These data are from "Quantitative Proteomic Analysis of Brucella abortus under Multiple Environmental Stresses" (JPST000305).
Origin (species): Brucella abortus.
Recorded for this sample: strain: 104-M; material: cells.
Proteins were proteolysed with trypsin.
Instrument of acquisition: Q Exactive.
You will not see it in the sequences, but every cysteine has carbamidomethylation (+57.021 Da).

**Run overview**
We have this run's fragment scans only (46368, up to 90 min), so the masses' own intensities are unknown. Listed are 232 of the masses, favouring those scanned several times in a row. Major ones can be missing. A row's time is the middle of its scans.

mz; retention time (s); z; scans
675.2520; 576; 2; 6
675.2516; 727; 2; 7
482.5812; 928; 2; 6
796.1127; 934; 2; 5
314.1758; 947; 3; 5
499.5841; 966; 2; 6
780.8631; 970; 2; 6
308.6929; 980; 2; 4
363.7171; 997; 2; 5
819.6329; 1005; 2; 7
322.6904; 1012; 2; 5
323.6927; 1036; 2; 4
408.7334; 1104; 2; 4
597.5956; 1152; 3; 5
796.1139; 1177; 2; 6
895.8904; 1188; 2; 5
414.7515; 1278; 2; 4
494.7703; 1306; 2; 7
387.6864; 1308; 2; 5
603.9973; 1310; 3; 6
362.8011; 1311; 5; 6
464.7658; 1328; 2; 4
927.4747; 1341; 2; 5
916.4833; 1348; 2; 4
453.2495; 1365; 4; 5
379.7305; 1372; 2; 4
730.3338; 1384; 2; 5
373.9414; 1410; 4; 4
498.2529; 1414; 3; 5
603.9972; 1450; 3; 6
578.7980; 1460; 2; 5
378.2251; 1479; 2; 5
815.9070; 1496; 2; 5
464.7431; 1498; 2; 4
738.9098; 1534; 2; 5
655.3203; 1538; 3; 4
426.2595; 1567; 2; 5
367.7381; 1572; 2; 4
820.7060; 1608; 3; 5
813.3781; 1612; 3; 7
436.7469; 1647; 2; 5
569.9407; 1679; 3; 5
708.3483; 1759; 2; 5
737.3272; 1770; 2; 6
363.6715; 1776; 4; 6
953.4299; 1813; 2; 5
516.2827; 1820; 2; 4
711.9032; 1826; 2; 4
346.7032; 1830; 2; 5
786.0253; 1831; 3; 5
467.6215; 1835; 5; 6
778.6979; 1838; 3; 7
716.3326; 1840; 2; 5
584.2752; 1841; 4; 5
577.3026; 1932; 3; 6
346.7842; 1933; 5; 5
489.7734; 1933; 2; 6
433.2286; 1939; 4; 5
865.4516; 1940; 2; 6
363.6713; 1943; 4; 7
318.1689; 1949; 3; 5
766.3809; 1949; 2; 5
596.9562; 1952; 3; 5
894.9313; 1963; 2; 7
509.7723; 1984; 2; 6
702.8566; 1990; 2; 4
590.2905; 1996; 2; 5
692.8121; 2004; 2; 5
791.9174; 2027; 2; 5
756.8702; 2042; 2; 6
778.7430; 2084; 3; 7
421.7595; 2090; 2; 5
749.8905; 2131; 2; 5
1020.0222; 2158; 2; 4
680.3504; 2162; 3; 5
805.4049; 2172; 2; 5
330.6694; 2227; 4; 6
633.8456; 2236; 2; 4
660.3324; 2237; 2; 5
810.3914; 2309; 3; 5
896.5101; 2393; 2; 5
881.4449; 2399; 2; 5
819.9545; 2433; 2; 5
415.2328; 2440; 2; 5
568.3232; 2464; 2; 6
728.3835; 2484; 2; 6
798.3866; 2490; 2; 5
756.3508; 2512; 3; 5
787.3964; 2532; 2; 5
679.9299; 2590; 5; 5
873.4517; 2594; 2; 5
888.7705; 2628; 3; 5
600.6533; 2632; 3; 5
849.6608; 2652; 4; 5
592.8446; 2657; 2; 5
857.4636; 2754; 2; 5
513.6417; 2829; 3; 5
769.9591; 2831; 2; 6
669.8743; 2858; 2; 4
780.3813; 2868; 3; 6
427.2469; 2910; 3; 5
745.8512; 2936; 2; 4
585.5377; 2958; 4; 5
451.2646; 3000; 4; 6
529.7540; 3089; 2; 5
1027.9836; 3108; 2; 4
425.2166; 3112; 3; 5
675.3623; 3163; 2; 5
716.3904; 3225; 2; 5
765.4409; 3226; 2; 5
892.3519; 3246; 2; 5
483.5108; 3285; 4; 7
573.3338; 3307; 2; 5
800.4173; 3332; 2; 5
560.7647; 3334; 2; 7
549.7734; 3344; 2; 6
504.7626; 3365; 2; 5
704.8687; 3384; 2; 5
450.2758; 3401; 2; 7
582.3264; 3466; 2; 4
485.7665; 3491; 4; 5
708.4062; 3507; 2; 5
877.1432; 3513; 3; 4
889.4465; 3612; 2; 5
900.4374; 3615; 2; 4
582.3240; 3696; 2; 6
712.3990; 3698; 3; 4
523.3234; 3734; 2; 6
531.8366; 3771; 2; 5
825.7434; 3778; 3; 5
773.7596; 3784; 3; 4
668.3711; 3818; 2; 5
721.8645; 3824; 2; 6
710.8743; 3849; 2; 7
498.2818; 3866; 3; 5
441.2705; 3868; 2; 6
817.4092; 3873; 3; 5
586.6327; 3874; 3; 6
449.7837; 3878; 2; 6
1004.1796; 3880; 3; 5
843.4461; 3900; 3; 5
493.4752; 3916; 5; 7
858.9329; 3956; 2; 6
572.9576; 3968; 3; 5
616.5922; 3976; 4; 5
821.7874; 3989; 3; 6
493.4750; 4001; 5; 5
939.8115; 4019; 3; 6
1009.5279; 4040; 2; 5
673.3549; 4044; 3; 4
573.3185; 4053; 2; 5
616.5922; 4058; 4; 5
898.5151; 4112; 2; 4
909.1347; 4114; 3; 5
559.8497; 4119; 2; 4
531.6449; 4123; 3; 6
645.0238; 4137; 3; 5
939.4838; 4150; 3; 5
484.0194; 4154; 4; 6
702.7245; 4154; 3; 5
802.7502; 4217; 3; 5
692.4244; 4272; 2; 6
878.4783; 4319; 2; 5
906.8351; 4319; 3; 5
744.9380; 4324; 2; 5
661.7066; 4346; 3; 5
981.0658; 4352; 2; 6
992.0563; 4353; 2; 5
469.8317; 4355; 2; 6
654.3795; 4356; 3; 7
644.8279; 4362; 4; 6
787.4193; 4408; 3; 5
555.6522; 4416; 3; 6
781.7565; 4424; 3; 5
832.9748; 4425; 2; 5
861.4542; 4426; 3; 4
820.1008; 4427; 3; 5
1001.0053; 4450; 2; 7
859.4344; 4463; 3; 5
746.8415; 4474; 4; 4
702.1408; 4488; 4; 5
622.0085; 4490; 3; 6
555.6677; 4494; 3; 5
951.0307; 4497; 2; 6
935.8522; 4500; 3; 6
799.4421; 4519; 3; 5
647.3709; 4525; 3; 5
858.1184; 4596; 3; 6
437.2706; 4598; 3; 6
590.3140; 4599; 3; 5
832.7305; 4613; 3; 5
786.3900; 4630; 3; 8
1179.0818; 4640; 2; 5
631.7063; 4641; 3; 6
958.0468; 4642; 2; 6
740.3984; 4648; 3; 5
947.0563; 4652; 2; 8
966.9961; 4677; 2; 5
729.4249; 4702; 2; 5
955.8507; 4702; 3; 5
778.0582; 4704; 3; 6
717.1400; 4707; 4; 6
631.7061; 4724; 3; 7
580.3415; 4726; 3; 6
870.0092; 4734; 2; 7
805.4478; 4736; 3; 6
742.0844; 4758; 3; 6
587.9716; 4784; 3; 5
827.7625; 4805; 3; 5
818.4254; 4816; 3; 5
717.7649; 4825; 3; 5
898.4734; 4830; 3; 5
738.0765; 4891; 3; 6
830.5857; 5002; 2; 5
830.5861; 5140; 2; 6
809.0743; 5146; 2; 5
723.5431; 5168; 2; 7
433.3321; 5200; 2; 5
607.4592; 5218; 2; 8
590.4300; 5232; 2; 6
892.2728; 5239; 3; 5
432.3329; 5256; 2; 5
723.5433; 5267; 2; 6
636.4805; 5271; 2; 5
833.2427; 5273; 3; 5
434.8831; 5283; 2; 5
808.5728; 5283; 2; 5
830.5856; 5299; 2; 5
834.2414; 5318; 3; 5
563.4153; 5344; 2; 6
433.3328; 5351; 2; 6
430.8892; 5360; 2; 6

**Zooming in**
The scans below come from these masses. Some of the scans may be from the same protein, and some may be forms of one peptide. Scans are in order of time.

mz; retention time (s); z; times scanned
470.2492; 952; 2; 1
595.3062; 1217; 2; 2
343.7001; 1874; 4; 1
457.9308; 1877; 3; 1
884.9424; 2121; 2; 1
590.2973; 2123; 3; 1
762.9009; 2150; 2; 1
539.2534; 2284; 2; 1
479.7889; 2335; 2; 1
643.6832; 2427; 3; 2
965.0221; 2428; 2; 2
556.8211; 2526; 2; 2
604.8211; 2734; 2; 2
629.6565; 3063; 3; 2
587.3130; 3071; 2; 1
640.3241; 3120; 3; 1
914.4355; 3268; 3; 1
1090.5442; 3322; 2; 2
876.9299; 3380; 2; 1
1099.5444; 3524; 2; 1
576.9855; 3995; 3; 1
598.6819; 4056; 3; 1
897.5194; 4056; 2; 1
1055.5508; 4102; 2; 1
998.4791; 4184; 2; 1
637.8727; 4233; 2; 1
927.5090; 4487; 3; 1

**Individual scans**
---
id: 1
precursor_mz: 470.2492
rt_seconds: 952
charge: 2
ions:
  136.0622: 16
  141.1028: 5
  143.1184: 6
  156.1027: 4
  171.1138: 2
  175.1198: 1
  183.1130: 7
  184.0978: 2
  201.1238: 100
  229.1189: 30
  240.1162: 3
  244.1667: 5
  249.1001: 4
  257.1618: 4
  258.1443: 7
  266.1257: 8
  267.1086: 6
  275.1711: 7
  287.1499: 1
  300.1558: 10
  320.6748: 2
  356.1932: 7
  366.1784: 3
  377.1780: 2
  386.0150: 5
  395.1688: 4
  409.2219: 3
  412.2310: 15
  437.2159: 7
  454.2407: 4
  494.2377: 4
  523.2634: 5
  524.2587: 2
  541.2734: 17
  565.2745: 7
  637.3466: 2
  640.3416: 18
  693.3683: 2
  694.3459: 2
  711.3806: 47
Proposed peptide: DLAVEHQK (0.99)
Peak assignments: [(143.12, "internal-AV-CO"), (171.11, "internal-AV"), (201.12, "a2"), (229.12, "b2"), (249.10, "internal-EH-H2O"), (257.16, "y2-H2O"), (258.14, "y2-NH3"), (266.13, "internal-HQ"), (267.11, "internal-EH"), (275.17, "y2"), (300.16, "b3"), (320.67, "y5^2"), (356.19, "y6^2"), (366.18, "internal-VEH"), (395.17, "internal-EHQ"), (412.23, "y3"), (437.22, "internal-AVEH"), (494.24, "internal-VEHQ"), (523.26, "y4-H2O"), (541.27, "y4"), (640.34, "y5"), (693.37, "y6-H2O"), (694.35, "y6-NH3"), (711.38, "y6")]

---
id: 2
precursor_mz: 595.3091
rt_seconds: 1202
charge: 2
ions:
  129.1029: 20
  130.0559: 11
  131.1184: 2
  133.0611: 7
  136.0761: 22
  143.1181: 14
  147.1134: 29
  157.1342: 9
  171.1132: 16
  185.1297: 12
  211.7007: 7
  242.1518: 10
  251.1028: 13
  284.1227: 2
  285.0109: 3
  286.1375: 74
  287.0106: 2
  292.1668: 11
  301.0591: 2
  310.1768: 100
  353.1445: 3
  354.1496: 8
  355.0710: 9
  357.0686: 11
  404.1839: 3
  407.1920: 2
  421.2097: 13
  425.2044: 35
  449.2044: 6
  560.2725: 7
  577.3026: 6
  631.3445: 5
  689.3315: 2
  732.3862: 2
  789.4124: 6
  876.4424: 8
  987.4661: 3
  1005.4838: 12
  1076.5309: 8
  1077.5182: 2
Proposed peptide: IAESGTGDQALK (0.99)
Peak assignments: [(129.10, "y1-H2O"), (147.11, "y1"), (157.13, "a2"), (185.13, "b2"), (631.34, "y6"), (732.39, "y7"), (789.41, "y8"), (876.44, "y9"), (987.47, "y10-H2O"), (1005.48, "y10"), (1076.53, "y11")]

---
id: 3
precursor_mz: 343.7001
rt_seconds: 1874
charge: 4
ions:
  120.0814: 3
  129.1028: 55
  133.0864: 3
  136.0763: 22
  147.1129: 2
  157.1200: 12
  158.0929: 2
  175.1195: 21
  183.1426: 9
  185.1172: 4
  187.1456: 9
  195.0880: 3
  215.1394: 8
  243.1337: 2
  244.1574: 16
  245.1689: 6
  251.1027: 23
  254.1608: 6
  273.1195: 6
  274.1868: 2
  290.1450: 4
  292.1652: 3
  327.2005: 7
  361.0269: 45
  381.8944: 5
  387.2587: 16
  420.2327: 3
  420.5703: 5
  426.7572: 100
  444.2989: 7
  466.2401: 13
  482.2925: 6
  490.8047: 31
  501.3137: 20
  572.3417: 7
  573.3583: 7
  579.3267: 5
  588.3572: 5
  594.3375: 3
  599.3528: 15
Proposed peptide: IDYKPRPDLVR (0.99)
Peak assignments: [(136.08, "immonium Y"), (158.09, "y1-NH3"), (175.12, "y1"), (254.16, "internal-PR"), (274.19, "y2"), (292.17, "internal-YK"), (381.89, "y9^3"), (420.23, "y10^3"), (426.76, "y7^2"), (466.24, "internal-PRPD"), (482.29, "y8-NH3^2"), (490.80, "y8^2"), (572.34, "y9^2"), (579.33, "internal-PRPDL"), (599.35, "y5")]

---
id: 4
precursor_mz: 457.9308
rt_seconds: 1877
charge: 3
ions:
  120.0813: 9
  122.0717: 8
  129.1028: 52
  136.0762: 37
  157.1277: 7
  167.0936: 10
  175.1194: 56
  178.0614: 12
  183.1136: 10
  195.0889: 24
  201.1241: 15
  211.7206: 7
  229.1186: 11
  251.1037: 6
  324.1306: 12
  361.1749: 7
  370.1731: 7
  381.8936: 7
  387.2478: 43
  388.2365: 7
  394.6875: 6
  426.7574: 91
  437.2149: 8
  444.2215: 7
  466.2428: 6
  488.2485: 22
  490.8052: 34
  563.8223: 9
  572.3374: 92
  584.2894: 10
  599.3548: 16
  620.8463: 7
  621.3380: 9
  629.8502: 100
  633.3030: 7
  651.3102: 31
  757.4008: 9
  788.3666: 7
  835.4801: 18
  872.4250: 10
The same neutral mass as scan 3, at another charge and at about the same time. Recurring here: that scan's y1, y5, y7^2, y8^2, y9^2 and y9^3.
Proposed peptide: IDYKPRPDLVR (0.99)
Peak assignments: [(136.08, "immonium Y"), (175.12, "y1"), (201.12, "a2"), (229.12, "b2"), (381.89, "y9^3"), (426.76, "y7^2"), (466.24, "internal-PRPD"), (490.81, "y8^2"), (563.82, "y9-NH3^2"), (572.34, "y9^2"), (599.35, "y5"), (620.85, "y10-H2O^2"), (621.34, "y10-NH3^2"), (629.85, "y10^2"), (835.48, "y7-NH3")]

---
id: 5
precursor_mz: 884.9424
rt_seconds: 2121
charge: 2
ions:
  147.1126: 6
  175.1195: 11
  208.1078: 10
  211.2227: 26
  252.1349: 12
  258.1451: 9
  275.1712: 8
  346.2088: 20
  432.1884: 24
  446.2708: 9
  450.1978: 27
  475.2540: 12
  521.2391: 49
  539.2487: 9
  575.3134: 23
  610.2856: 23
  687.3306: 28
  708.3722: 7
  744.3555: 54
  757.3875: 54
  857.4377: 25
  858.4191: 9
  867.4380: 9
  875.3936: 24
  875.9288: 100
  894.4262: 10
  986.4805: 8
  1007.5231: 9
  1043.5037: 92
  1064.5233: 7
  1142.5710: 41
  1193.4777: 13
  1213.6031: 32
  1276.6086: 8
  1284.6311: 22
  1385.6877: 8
Proposed peptide: QPASTAAVGELGPDEAQK (0.99)
Peak assignments: [(147.11, "y1"), (208.11, "b2-H2O"), (258.15, "y2-NH3"), (275.17, "y2"), (346.21, "y3"), (475.25, "y4"), (539.25, "b6-NH3"), (610.29, "b7-NH3"), (687.33, "y6"), (708.37, "b8-H2O"), (744.36, "y7"), (857.44, "y8"), (875.93, "precursor-H2O^2"), (894.43, "b10-H2O"), (986.48, "y9"), (1007.52, "b11-H2O"), (1043.50, "y10"), (1064.52, "b12-H2O"), (1142.57, "y11"), (1213.60, "y12"), (1276.61, "b14-H2O"), (1284.63, "y13"), (1385.69, "y14")]

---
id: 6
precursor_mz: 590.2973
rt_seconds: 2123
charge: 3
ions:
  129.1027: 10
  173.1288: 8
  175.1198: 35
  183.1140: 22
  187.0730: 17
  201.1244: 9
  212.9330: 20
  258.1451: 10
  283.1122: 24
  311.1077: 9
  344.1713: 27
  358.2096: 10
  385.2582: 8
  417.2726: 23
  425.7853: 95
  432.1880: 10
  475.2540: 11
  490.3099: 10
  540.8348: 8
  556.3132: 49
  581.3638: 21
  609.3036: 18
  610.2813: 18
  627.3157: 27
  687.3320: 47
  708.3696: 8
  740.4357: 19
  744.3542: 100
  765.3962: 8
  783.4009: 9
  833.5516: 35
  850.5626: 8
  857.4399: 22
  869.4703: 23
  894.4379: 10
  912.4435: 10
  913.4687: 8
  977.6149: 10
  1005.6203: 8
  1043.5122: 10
Same neutral mass as scan 5, at another charge and at about the same time. The peaks in common include scan 5's y4, y6, y7, y8 and y10.
Proposed peptide: QPASTAAVGELGPDEAQK (0.90)
Peak assignments: [(129.10, "y1-H2O"), (187.07, "internal-GE"), (258.15, "y2-NH3"), (344.17, "y6^2"), (475.25, "y4"), (609.30, "b7-H2O"), (610.28, "b7-NH3"), (627.32, "b7"), (687.33, "y6"), (708.37, "b8-H2O"), (744.35, "y7"), (765.40, "b9-H2O"), (783.40, "b9"), (857.44, "y8"), (894.44, "b10-H2O"), (912.44, "b10"), (1043.51, "y10")]

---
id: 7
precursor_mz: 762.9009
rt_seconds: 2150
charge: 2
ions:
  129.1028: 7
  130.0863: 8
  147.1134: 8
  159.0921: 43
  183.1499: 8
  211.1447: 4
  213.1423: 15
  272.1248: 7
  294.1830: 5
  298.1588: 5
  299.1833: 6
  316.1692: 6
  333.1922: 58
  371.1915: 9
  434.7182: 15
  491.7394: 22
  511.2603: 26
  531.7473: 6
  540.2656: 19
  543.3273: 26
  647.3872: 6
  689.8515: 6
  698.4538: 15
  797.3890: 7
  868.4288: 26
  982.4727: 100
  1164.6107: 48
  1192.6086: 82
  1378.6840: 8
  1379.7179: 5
Proposed peptide: AARPDQSAANPLWK (0.99)
Peak assignments: [(129.10, "y1-H2O"), (130.09, "y1-NH3"), (147.11, "y1"), (159.09, "immonium W"), (183.15, "internal-PL-CO"), (211.14, "internal-PL"), (299.18, "b3"), (316.17, "y2-NH3"), (333.19, "y2"), (434.72, "b9^2"), (491.74, "b10^2"), (511.26, "b5"), (531.75, "b11-NH3^2"), (540.27, "b11^2"), (543.33, "y4"), (689.85, "b13^2"), (797.39, "b8"), (868.43, "b9"), (982.47, "b10"), (1164.61, "a12"), (1192.61, "b12"), (1378.68, "b13")]

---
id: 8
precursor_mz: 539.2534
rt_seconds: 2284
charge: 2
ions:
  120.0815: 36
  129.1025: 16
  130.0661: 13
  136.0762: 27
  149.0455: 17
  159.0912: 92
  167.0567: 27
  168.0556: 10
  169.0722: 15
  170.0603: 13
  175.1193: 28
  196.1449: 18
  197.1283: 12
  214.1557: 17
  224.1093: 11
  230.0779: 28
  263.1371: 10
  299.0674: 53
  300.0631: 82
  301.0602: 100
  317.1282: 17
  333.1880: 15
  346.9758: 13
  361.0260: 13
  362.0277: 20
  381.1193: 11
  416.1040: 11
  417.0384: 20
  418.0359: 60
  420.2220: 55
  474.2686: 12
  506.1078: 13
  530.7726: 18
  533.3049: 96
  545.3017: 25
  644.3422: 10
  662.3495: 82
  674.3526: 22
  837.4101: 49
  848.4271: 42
Proposed peptide: DNWELSSAR (0.99)
Peak assignments: [(159.09, "immonium W"), (175.12, "y1"), (230.08, "b2"), (333.19, "y3"), (420.22, "y4"), (533.30, "y5"), (644.34, "y6-H2O"), (662.35, "y6"), (848.43, "y7")]
Probable second peptide in the scan: QLYEAALDR [z=2] - y4 474.27, y5 545.30, y6 674.35, y7 837.41

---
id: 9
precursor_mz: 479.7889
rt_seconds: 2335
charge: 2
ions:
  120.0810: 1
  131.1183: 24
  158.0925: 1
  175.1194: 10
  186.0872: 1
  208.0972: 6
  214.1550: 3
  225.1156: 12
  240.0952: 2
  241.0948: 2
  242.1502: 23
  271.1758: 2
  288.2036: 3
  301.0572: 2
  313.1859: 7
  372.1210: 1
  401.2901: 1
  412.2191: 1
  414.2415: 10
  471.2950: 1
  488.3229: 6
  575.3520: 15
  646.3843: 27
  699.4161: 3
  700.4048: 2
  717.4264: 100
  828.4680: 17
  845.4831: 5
Proposed peptide: LQAASSLLR (0.99)
Peak assignments: [(158.09, "y1-NH3"), (175.12, "y1"), (214.16, "a2"), (242.15, "b2"), (271.18, "y2-NH3"), (288.20, "y2"), (313.19, "b3"), (401.29, "y3"), (414.24, "y8-H2O^2"), (471.30, "y4-NH3"), (488.32, "y4"), (575.35, "y5"), (646.38, "y6"), (699.42, "y7-H2O"), (700.40, "y7-NH3"), (717.43, "y7"), (828.47, "y8-NH3"), (845.48, "y8")]

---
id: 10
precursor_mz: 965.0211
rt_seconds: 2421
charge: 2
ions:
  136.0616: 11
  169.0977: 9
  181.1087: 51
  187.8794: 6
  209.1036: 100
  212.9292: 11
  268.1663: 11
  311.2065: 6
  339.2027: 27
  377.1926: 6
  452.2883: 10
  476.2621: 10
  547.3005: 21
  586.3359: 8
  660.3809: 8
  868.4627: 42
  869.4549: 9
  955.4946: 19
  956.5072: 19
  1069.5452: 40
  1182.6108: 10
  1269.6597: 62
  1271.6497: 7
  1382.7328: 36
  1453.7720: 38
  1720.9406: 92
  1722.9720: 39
Proposed peptide: HAPAVAISINSPGGAPVQSR (0.99)
Peak assignments: [(169.10, "internal-AP"), (181.11, "a2"), (209.10, "b2"), (268.17, "internal-PAV"), (339.20, "internal-APAV"), (377.19, "b4"), (452.29, "internal-PAVAI"), (476.26, "b5"), (547.30, "b6"), (586.34, "y5"), (660.38, "b7"), (868.46, "y9"), (869.45, "b19-NH3^2"), (955.49, "y10"), (956.51, "precursor-NH3^2"), (1069.55, "y11"), (1182.61, "y12"), (1269.66, "y13"), (1382.73, "y14"), (1453.77, "y15"), (1720.94, "y18")]

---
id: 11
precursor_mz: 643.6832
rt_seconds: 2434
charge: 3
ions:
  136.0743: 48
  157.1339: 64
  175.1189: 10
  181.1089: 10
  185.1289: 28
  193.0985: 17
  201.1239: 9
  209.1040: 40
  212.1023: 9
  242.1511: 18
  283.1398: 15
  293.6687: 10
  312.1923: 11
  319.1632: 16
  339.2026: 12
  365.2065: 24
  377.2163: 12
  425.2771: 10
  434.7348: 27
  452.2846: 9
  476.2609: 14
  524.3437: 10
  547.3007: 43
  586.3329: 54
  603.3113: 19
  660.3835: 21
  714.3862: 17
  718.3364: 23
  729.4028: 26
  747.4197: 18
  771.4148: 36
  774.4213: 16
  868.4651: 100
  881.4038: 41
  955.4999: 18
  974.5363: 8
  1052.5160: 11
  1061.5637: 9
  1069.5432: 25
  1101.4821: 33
Same neutral mass as scan 10, in a different charge state and at about the same time. Shared peaks include that scan's b2, b5, b6, b7, y5, y9, y10 and y11.
Proposed peptide: HAPAVAISINSPGGAPVQSR (0.99)
Peak assignments: [(175.12, "y1"), (181.11, "a2"), (201.12, "internal-IS"), (209.10, "b2"), (212.10, "internal-PGG"), (283.14, "internal-PGGA"), (293.67, "y5^2"), (339.20, "internal-APAV"), (365.21, "b8-H2O^2"), (434.73, "y9^2"), (452.28, "internal-PAVAI"), (476.26, "b5"), (547.30, "b6"), (586.33, "y5"), (660.38, "b7"), (714.39, "y7"), (729.40, "b8-H2O"), (747.42, "b8"), (771.41, "y8"), (868.47, "y9"), (955.50, "y10"), (974.54, "b10"), (1052.52, "y11-NH3"), (1061.56, "b11"), (1069.54, "y11")]
Probable second peptide in the scan: ALGYYDGNIDGK [z=2] - b2 185.13, b3 242.15, y3 319.16, y6 603.31, y7 718.34, y8 881.40, y10 1101.48

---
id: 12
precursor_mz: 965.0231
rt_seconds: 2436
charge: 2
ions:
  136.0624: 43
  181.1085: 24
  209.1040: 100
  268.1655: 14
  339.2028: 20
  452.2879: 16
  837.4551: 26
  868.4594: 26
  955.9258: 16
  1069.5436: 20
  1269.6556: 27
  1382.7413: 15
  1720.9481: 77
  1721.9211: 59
Same neutral mass as scan 11, at another charge and at about the same time. The peaks in common include scan 11's b2, y9 and y11.
Proposed peptide: HAPAVAISINSPGGAPVQSR (0.90)
Peak assignments: [(181.11, "a2"), (209.10, "b2"), (268.17, "internal-PAV"), (339.20, "internal-APAV"), (452.29, "internal-PAVAI"), (868.46, "y9"), (1069.54, "y11"), (1269.66, "y13"), (1382.74, "y14"), (1720.95, "y18")]

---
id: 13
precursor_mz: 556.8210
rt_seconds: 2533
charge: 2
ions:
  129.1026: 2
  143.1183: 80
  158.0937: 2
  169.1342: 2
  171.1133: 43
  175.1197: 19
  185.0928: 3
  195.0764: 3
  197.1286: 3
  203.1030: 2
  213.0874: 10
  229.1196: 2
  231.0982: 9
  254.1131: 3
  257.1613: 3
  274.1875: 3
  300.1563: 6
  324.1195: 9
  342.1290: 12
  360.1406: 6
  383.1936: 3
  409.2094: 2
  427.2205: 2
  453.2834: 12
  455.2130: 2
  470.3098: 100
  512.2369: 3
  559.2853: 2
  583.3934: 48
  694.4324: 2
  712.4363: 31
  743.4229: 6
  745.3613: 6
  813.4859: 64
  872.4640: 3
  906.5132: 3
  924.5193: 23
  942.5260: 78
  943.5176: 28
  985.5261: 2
Proposed peptide: AVETEIPVVR (0.99)
Peak assignments: [(143.12, "a2"), (158.09, "y1-NH3"), (169.13, "internal-PV-CO"), (171.11, "b2"), (175.12, "y1"), (197.13, "internal-PV"), (203.10, "internal-ET-CO"), (213.09, "internal-ET-H2O"), (229.12, "internal-VE"), (231.10, "internal-ET"), (257.16, "y2-NH3"), (274.19, "y2"), (300.16, "b3"), (342.13, "internal-ETE-H2O"), (360.14, "internal-ETE"), (383.19, "b4-H2O"), (453.28, "y4-NH3"), (470.31, "y4"), (512.24, "b5-H2O"), (583.39, "y5"), (694.43, "y6-H2O"), (712.44, "y6"), (813.49, "y7"), (924.52, "y8-H2O"), (942.53, "y8")]

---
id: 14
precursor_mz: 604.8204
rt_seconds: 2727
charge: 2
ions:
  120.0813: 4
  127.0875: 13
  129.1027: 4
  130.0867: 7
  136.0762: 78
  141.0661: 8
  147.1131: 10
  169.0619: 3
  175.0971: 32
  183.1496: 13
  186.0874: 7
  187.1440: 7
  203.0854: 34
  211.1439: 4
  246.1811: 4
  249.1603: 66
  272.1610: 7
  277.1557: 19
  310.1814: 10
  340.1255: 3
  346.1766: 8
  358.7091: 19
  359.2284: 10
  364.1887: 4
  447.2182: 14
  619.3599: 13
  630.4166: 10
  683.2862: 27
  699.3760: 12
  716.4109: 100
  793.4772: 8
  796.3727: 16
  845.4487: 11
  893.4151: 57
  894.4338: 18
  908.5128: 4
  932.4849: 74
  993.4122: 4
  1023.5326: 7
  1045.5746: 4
Proposed peptide: YLSEPPLAYR (0.99)
Peak assignments: [(136.08, "immonium Y"), (183.15, "internal-PL-CO"), (211.14, "internal-PL"), (249.16, "a2"), (277.16, "b2"), (310.18, "y5^2"), (346.18, "b3-H2O"), (358.71, "y6^2"), (364.19, "b3"), (619.36, "y5"), (699.38, "y6-NH3"), (716.41, "y6"), (845.45, "y7"), (932.48, "y8"), (1045.57, "y9")]

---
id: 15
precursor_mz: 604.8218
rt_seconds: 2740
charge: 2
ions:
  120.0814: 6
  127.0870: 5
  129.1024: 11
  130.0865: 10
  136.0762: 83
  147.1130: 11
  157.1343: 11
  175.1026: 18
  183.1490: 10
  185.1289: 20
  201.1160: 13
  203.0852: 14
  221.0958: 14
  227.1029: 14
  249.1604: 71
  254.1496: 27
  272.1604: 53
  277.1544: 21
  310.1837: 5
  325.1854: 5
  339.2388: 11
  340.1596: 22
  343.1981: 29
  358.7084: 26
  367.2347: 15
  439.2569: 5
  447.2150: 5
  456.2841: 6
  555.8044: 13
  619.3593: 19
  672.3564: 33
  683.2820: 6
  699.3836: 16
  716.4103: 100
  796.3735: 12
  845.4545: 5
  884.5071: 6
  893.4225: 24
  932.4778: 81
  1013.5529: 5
The same precursor as scan 14 and at about the same time. Shared peaks include scan 14's b2, y5, y5^2, y6, y6^2, y7 and y8.
Proposed peptide: YLSEPPLAYR (0.90)
Peak assignments: [(136.08, "immonium Y"), (157.13, "internal-LA-CO"), (185.13, "internal-LA"), (227.10, "internal-EP"), (249.16, "a2"), (277.15, "b2"), (310.18, "y5^2"), (358.71, "y6^2"), (619.36, "y5"), (699.38, "y6-NH3"), (716.41, "y6"), (845.45, "y7"), (932.48, "y8")]

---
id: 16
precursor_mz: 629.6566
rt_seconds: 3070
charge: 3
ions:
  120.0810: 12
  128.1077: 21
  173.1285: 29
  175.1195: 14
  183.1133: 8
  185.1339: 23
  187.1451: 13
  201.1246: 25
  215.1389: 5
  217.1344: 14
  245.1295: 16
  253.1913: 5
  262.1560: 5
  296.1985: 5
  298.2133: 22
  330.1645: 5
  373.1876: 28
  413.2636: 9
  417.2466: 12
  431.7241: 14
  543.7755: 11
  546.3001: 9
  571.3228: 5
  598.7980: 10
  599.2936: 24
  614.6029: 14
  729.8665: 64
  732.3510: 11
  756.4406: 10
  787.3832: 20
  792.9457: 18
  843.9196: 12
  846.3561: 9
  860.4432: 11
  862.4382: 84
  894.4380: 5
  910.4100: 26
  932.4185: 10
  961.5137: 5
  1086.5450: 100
Proposed peptide: VTLDPFQPEKAEDIER (0.99)
Peak assignments: [(120.08, "immonium F"), (173.13, "a2"), (175.12, "y1"), (183.11, "b2-H2O"), (187.15, "internal-TL-CO"), (201.12, "b2"), (215.14, "internal-TL"), (217.13, "internal-PF-CO"), (245.13, "internal-PF"), (296.20, "b3-H2O"), (330.16, "internal-TLD"), (373.19, "internal-PFQ"), (417.25, "y3"), (543.78, "y9^2"), (598.80, "y10-H2O^2"), (599.29, "y10-NH3^2"), (729.87, "y12^2"), (732.35, "y6"), (787.38, "y13^2"), (843.92, "y14^2"), (860.44, "y7"), (894.44, "y15^2"), (1086.55, "y9")]

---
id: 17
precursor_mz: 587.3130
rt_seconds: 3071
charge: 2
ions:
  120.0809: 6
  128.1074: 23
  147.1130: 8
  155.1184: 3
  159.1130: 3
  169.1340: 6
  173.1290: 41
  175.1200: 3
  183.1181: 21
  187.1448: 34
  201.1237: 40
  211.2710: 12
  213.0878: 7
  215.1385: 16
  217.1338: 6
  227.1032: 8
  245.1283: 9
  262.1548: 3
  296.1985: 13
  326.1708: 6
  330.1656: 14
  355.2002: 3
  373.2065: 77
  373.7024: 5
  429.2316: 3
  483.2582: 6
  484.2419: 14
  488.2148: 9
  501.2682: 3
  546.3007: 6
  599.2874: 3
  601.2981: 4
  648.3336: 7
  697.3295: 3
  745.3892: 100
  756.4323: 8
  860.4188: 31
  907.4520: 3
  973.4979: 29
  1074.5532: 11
Proposed peptide: VTLDPFQPEK (0.99)
Peak assignments: [(120.08, "immonium F"), (147.11, "y1"), (173.13, "a2"), (187.14, "internal-TL-CO"), (201.12, "b2"), (213.09, "internal-DP"), (215.14, "internal-TL"), (217.13, "internal-PF-CO"), (227.10, "internal-PE"), (245.13, "internal-PF"), (296.20, "b3-H2O"), (326.17, "internal-LDP"), (330.17, "internal-TLD"), (355.20, "y3-H2O"), (373.21, "y3"), (429.23, "b4"), (483.26, "y4-H2O"), (484.24, "y4-NH3"), (488.21, "internal-DPFQ"), (501.27, "y4"), (599.29, "internal-PFQPE"), (648.33, "y5"), (745.39, "y6"), (860.42, "y7"), (973.50, "y8"), (1074.55, "y9")]

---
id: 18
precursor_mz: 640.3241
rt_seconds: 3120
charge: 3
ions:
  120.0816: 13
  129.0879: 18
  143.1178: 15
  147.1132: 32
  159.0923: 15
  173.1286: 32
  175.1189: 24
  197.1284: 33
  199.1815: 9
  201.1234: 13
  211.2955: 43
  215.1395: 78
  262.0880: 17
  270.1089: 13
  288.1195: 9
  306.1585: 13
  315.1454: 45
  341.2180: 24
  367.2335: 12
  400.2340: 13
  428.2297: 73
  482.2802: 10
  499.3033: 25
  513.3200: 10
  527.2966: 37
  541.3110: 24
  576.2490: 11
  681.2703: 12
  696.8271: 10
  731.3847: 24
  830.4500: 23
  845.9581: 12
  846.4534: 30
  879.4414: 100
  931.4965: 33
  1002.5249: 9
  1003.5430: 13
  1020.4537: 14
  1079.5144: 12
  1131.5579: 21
Proposed peptide: no confident match

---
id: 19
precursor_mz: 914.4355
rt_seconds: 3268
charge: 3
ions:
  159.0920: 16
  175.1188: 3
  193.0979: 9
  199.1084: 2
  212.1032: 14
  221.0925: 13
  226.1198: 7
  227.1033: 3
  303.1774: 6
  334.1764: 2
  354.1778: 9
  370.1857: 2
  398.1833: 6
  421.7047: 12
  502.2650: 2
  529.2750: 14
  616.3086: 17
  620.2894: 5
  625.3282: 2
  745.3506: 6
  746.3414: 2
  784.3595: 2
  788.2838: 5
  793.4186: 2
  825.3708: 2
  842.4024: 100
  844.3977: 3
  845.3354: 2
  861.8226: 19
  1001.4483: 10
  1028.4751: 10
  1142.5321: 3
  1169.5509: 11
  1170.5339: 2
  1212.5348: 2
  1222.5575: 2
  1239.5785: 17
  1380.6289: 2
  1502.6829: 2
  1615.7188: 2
Proposed peptide: GYLPAPQQSLASSSDPNWPESPEQR (0.99)
Peak assignments: [(159.09, "immonium W"), (175.12, "y1"), (193.10, "a2"), (199.11, "internal-PE-CO"), (212.10, "internal-PN"), (221.09, "b2"), (226.12, "internal-PQ"), (227.10, "internal-PE"), (303.18, "y2"), (334.18, "b3"), (354.18, "internal-PQQ"), (398.18, "internal-PNW"), (421.70, "y7^2"), (502.27, "b5"), (529.28, "y4"), (616.31, "y5"), (620.29, "y10^2"), (625.33, "internal-PQQSLA"), (745.35, "y6"), (825.37, "y7-NH3"), (842.40, "y7"), (1028.48, "y8"), (1142.53, "y9"), (1222.56, "y10-NH3"), (1239.58, "y10"), (1615.72, "y14")]

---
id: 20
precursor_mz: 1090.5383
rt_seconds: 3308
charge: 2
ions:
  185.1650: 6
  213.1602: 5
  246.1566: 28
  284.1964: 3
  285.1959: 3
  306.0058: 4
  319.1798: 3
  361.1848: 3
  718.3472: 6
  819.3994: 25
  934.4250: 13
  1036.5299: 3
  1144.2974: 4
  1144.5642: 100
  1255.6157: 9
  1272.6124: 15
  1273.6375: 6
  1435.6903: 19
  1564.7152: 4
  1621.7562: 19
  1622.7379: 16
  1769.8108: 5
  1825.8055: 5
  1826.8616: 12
Proposed peptide: LVAAGFGEYQPLDTANTADAR (0.99)
Peak assignments: [(185.17, "a2"), (213.16, "b2"), (246.16, "y2"), (284.20, "b3"), (361.18, "y3"), (718.35, "y7"), (819.40, "y8"), (934.43, "y9"), (1036.53, "b10"), (1144.56, "y11"), (1255.62, "y12-NH3"), (1272.61, "y12"), (1435.69, "y13"), (1564.72, "y14"), (1621.76, "y15"), (1825.81, "y17")]

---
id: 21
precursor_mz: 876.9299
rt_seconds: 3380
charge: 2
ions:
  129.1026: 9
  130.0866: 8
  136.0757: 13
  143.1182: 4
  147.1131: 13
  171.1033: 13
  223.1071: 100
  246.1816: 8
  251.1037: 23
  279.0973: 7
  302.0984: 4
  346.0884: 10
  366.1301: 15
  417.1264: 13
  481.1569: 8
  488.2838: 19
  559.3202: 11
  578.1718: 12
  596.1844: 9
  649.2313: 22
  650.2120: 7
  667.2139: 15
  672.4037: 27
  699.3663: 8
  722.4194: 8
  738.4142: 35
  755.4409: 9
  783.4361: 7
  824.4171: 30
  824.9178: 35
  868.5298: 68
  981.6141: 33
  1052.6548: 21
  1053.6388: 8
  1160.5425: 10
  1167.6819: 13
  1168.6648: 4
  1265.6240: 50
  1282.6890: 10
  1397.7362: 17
Proposed peptide: AVTSEPDYQLIETMR (0.60)
Peak assignments: [(136.08, "immonium Y"), (143.12, "a2"), (1265.62, "y10")]

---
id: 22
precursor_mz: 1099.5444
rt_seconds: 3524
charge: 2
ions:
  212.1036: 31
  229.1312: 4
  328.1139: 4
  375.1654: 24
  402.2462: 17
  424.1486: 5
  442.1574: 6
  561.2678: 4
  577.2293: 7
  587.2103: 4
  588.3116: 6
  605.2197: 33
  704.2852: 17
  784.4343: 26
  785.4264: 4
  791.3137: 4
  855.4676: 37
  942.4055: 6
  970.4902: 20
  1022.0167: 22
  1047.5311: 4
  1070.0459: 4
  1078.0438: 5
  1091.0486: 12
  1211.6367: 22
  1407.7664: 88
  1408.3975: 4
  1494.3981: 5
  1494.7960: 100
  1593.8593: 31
Proposed peptide: DDPNYVSPVLQDAPVADNIR (0.99)
Peak assignments: [(212.10, "internal-PN"), (328.11, "b3"), (375.17, "internal-PNY"), (402.25, "y3"), (424.15, "b4-H2O"), (442.16, "b4"), (561.27, "internal-PNYVS"), (577.23, "a5"), (587.21, "b5-H2O"), (588.31, "y5"), (605.22, "b5"), (704.29, "b6"), (784.43, "y7"), (791.31, "b7"), (855.47, "y8"), (970.49, "y9"), (1211.64, "y11"), (1407.77, "y13"), (1494.80, "y14"), (1593.86, "y15")]

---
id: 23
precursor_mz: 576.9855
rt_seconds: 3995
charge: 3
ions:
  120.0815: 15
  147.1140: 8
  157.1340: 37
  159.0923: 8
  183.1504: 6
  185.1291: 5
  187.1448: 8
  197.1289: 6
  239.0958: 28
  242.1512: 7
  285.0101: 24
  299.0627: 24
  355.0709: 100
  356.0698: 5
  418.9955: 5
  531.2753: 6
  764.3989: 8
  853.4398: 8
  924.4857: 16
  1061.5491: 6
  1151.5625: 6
Proposed peptide: ALQLEIHATFIDMVK (0.90)
Peak assignments: [(120.08, "immonium F"), (147.11, "y1"), (157.13, "a2"), (185.13, "b2"), (531.28, "y9^2"), (764.40, "y13-NH3^2"), (853.44, "y7"), (924.49, "y8"), (1061.55, "y9")]

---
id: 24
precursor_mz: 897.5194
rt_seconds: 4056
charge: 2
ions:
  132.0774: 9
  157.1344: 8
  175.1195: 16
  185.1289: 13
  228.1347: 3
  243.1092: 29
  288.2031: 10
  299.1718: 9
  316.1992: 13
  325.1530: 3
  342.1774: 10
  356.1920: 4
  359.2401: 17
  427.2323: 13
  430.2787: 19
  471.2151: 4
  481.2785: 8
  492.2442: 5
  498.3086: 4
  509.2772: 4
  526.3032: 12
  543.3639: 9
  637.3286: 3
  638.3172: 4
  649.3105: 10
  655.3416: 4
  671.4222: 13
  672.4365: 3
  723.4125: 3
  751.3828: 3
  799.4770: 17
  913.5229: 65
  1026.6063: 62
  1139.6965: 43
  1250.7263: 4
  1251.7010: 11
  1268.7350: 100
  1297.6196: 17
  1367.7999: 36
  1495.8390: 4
Proposed peptide: ALNQVELLNQQIAALR (0.99)
Peak assignments: [(157.13, "a2"), (175.12, "y1"), (185.13, "b2"), (228.13, "internal-LN"), (243.11, "internal-NQ"), (288.20, "y2"), (299.17, "b3"), (342.18, "internal-NQV"), (356.19, "internal-LNQ"), (359.24, "y3"), (427.23, "b4"), (430.28, "y4"), (509.28, "b5-NH3"), (526.30, "b5"), (543.36, "y5"), (637.33, "b6-H2O"), (638.32, "b6-NH3"), (655.34, "b6"), (671.42, "y6"), (799.48, "y7"), (913.52, "y8"), (1026.61, "y9"), (1139.70, "y10"), (1250.73, "y11-H2O"), (1251.70, "y11-NH3"), (1268.74, "y11"), (1367.80, "y12")]

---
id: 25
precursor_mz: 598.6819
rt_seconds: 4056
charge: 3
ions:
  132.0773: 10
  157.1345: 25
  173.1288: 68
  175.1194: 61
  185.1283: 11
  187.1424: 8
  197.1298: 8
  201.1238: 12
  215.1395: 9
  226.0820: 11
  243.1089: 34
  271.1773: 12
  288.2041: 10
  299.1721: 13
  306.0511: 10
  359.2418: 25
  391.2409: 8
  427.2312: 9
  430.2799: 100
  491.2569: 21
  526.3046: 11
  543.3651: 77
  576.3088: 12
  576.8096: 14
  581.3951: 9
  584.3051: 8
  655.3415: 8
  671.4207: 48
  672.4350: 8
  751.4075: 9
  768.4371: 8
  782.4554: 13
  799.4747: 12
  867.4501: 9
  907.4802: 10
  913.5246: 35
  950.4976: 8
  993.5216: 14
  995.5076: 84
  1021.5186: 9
The same neutral mass as scan 24, in a different charge state and at about the same time. Recurring here: that scan's y1, y2, y3, y4, y5, y6, y7 and y8.
Proposed peptide: ALNQVELLNQQIAALR (0.99)
Peak assignments: [(157.13, "a2"), (175.12, "y1"), (185.13, "b2"), (243.11, "internal-NQ"), (271.18, "a3"), (288.20, "y2"), (299.17, "b3"), (359.24, "y3"), (427.23, "b4"), (430.28, "y4"), (526.30, "b5"), (543.37, "y5"), (655.34, "b6"), (671.42, "y6"), (751.41, "b7-NH3"), (768.44, "b7"), (782.46, "y7-NH3"), (799.47, "y7"), (913.52, "y8")]

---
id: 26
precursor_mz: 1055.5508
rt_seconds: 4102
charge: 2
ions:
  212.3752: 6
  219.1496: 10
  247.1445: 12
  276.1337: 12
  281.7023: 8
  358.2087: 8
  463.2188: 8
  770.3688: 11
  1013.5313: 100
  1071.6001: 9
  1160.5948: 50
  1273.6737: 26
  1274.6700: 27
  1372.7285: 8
Proposed peptide: FVFQSEVLFPTGSAEINPK (0.90)
Peak assignments: [(219.15, "a2"), (247.14, "b2"), (276.13, "internal-FQ"), (358.21, "y3"), (1013.53, "y10"), (1160.59, "y11"), (1273.67, "y12"), (1274.67, "y12 iso1"), (1372.73, "y13")]

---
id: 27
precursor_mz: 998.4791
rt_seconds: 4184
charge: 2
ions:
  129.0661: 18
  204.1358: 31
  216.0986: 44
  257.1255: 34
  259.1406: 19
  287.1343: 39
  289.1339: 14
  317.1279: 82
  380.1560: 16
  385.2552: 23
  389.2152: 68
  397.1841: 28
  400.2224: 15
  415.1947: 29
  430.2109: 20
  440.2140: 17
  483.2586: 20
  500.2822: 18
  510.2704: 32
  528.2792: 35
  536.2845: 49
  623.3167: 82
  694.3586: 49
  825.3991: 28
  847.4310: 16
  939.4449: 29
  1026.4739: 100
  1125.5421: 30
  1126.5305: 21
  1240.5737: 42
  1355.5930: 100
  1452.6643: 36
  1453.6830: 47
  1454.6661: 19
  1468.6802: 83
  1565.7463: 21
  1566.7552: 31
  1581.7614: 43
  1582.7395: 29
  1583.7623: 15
Proposed peptide: SAGAQLLDDVSNMASFGQGK (0.99)
Peak assignments: [(129.07, "internal-AG"), (204.14, "y2"), (216.10, "b3"), (257.13, "internal-GAQ"), (259.14, "a4"), (287.13, "b4"), (317.13, "internal-NMA"), (389.22, "y4"), (397.18, "b5-H2O"), (415.19, "b5"), (500.28, "a6"), (510.27, "b6-H2O"), (528.28, "b6"), (536.28, "y5"), (623.32, "y6"), (694.36, "y7"), (825.40, "y8"), (939.44, "y9"), (1026.47, "y10"), (1125.54, "y11"), (1240.57, "y12"), (1355.59, "y13"), (1468.68, "y14"), (1581.76, "y15")]

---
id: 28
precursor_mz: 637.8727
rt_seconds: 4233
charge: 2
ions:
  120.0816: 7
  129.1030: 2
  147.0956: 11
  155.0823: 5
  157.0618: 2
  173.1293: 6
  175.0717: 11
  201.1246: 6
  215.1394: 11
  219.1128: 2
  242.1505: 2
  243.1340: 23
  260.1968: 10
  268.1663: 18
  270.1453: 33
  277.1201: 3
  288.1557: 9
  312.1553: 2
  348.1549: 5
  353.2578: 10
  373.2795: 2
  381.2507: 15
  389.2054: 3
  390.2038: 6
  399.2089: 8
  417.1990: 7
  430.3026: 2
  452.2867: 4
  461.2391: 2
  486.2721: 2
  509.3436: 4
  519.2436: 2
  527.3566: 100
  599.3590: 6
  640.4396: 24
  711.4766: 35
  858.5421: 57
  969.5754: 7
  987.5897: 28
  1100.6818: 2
Proposed peptide: SSLEFALPGLLK (0.99)
Peak assignments: [(120.08, "immonium F"), (129.10, "y1-H2O"), (155.08, "internal-PG"), (157.06, "b2-H2O"), (173.13, "internal-SL-CO"), (175.07, "b2"), (201.12, "internal-SL"), (215.14, "internal-LE-CO"), (219.11, "internal-FA"), (243.13, "internal-LE"), (260.20, "y2"), (268.17, "internal-LPG"), (270.15, "b3-H2O"), (277.12, "internal-EF"), (288.16, "b3"), (348.15, "internal-EFA"), (373.28, "y3"), (381.25, "internal-LPGL"), (389.21, "a4"), (390.20, "internal-LEF"), (417.20, "b4"), (430.30, "y4"), (461.24, "internal-LEFA"), (527.36, "y5"), (640.44, "y6"), (711.48, "y7"), (858.54, "y8"), (969.58, "y9-H2O"), (987.59, "y9"), (1100.68, "y10")]

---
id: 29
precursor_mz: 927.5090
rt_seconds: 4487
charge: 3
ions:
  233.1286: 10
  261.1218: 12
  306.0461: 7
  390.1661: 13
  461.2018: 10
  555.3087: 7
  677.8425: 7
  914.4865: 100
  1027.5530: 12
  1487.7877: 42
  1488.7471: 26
Proposed peptide: LTLAPDGVATVAALPYEALPQQTVWR (0.60)
Peak assignments: [(233.13, "internal-PY-CO"), (261.12, "internal-PY"), (390.17, "internal-PYE"), (461.20, "internal-PYEA"), (914.49, "y7"), (1027.55, "y8"), (1487.79, "y12")]

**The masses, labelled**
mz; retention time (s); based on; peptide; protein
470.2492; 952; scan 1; DLAVEHQK; nhaA
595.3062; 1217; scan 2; IAESGTGDQALK; Probable branched-chain-amino-acid aminotransferase (Q57A04)
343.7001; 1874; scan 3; IDYKPRPDLVR; Lipoprotein (Q579P2)
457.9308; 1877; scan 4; IDYKPRPDLVR; Lipoprotein (Q579P2)
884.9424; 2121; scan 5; QPASTAAVGELGPDEAQK; Lipoprotein (Q579P2)
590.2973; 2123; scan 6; QPASTAAVGELGPDEAQK; Lipoprotein (Q579P2)
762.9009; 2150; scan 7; AARPDQSAANPLWK; nhaA
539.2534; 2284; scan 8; DNWELSSAR; OmpA family protein (Q57BG6)
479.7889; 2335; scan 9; LQAASSLLR; nhaA
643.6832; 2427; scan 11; HAPAVAISINSPGGAPVQSR; nhaA
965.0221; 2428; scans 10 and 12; HAPAVAISINSPGGAPVQSR; nhaA
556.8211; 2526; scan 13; AVETEIPVVR; nhaA
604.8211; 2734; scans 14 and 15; YLSEPPLAYR; Lipoprotein (Q579P2)
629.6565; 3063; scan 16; VTLDPFQPEKAEDIER; nhaA
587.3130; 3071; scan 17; VTLDPFQPEK; nhaA
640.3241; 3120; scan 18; not assigned; -
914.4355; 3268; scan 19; GYLPAPQQSLASSSDPNWPESPEQR; Lipoprotein (Q579P2)
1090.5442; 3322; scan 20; LVAAGFGEYQPLDTANTADAR; OmpA family protein (Q57BG6)
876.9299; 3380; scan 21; AVTSEPDYQLIETMR (uncertain); Probable branched-chain-amino-acid aminotransferase (Q57A04), if the peptide is right
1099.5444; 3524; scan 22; DDPNYVSPVLQDAPVADNIR; Lipoprotein (Q579P2)
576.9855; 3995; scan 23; ALQLEIHATFIDMVK; nhaA
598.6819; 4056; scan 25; ALNQVELLNQQIAALR; OmpA family protein (Q57BG6)
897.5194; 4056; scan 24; ALNQVELLNQQIAALR; OmpA family protein (Q57BG6)
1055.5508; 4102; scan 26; FVFQSEVLFPTGSAEINPK; OmpA family protein (Q57BG6)
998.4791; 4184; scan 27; SAGAQLLDDVSNMASFGQGK; Lipoprotein (Q579P2)
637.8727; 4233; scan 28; SSLEFALPGLLK; nhaA
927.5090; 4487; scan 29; LTLAPDGVATVAALPYEALPQQTVWR (uncertain); Probable branched-chain-amino-acid aminotransferase (Q57A04), if the peptide is right

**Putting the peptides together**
- Scans 1, 7, 9, 10, 11, 12, 13, 16, 17, 23 and 28: 9 peptides of Na(+)/H(+) antiporter NhaA (nhaA, Q2YMB3). These scans cover residues 386-399, 431-439, 441-452, 461-470, 503-522, 530-537, 602-617 and 620-634 of its 736 residues.
- Scans 3, 4, 5, 6, 14, 15, 19, 22 and 27: 6 peptides of Lipoprotein (BruAb2_0198, Q579P2). These scans cover residues 33-52, 57-67, 74-98, 111-130 and 175-202 of its 223 residues.
- Scans 8, 20, 24, 25 and 26: 4 peptides of OmpA family protein (BruAb1_1699, Q57BG6). These scans cover residues 135-150, 220-238, 284-292 and 310-330 of its 343 residues.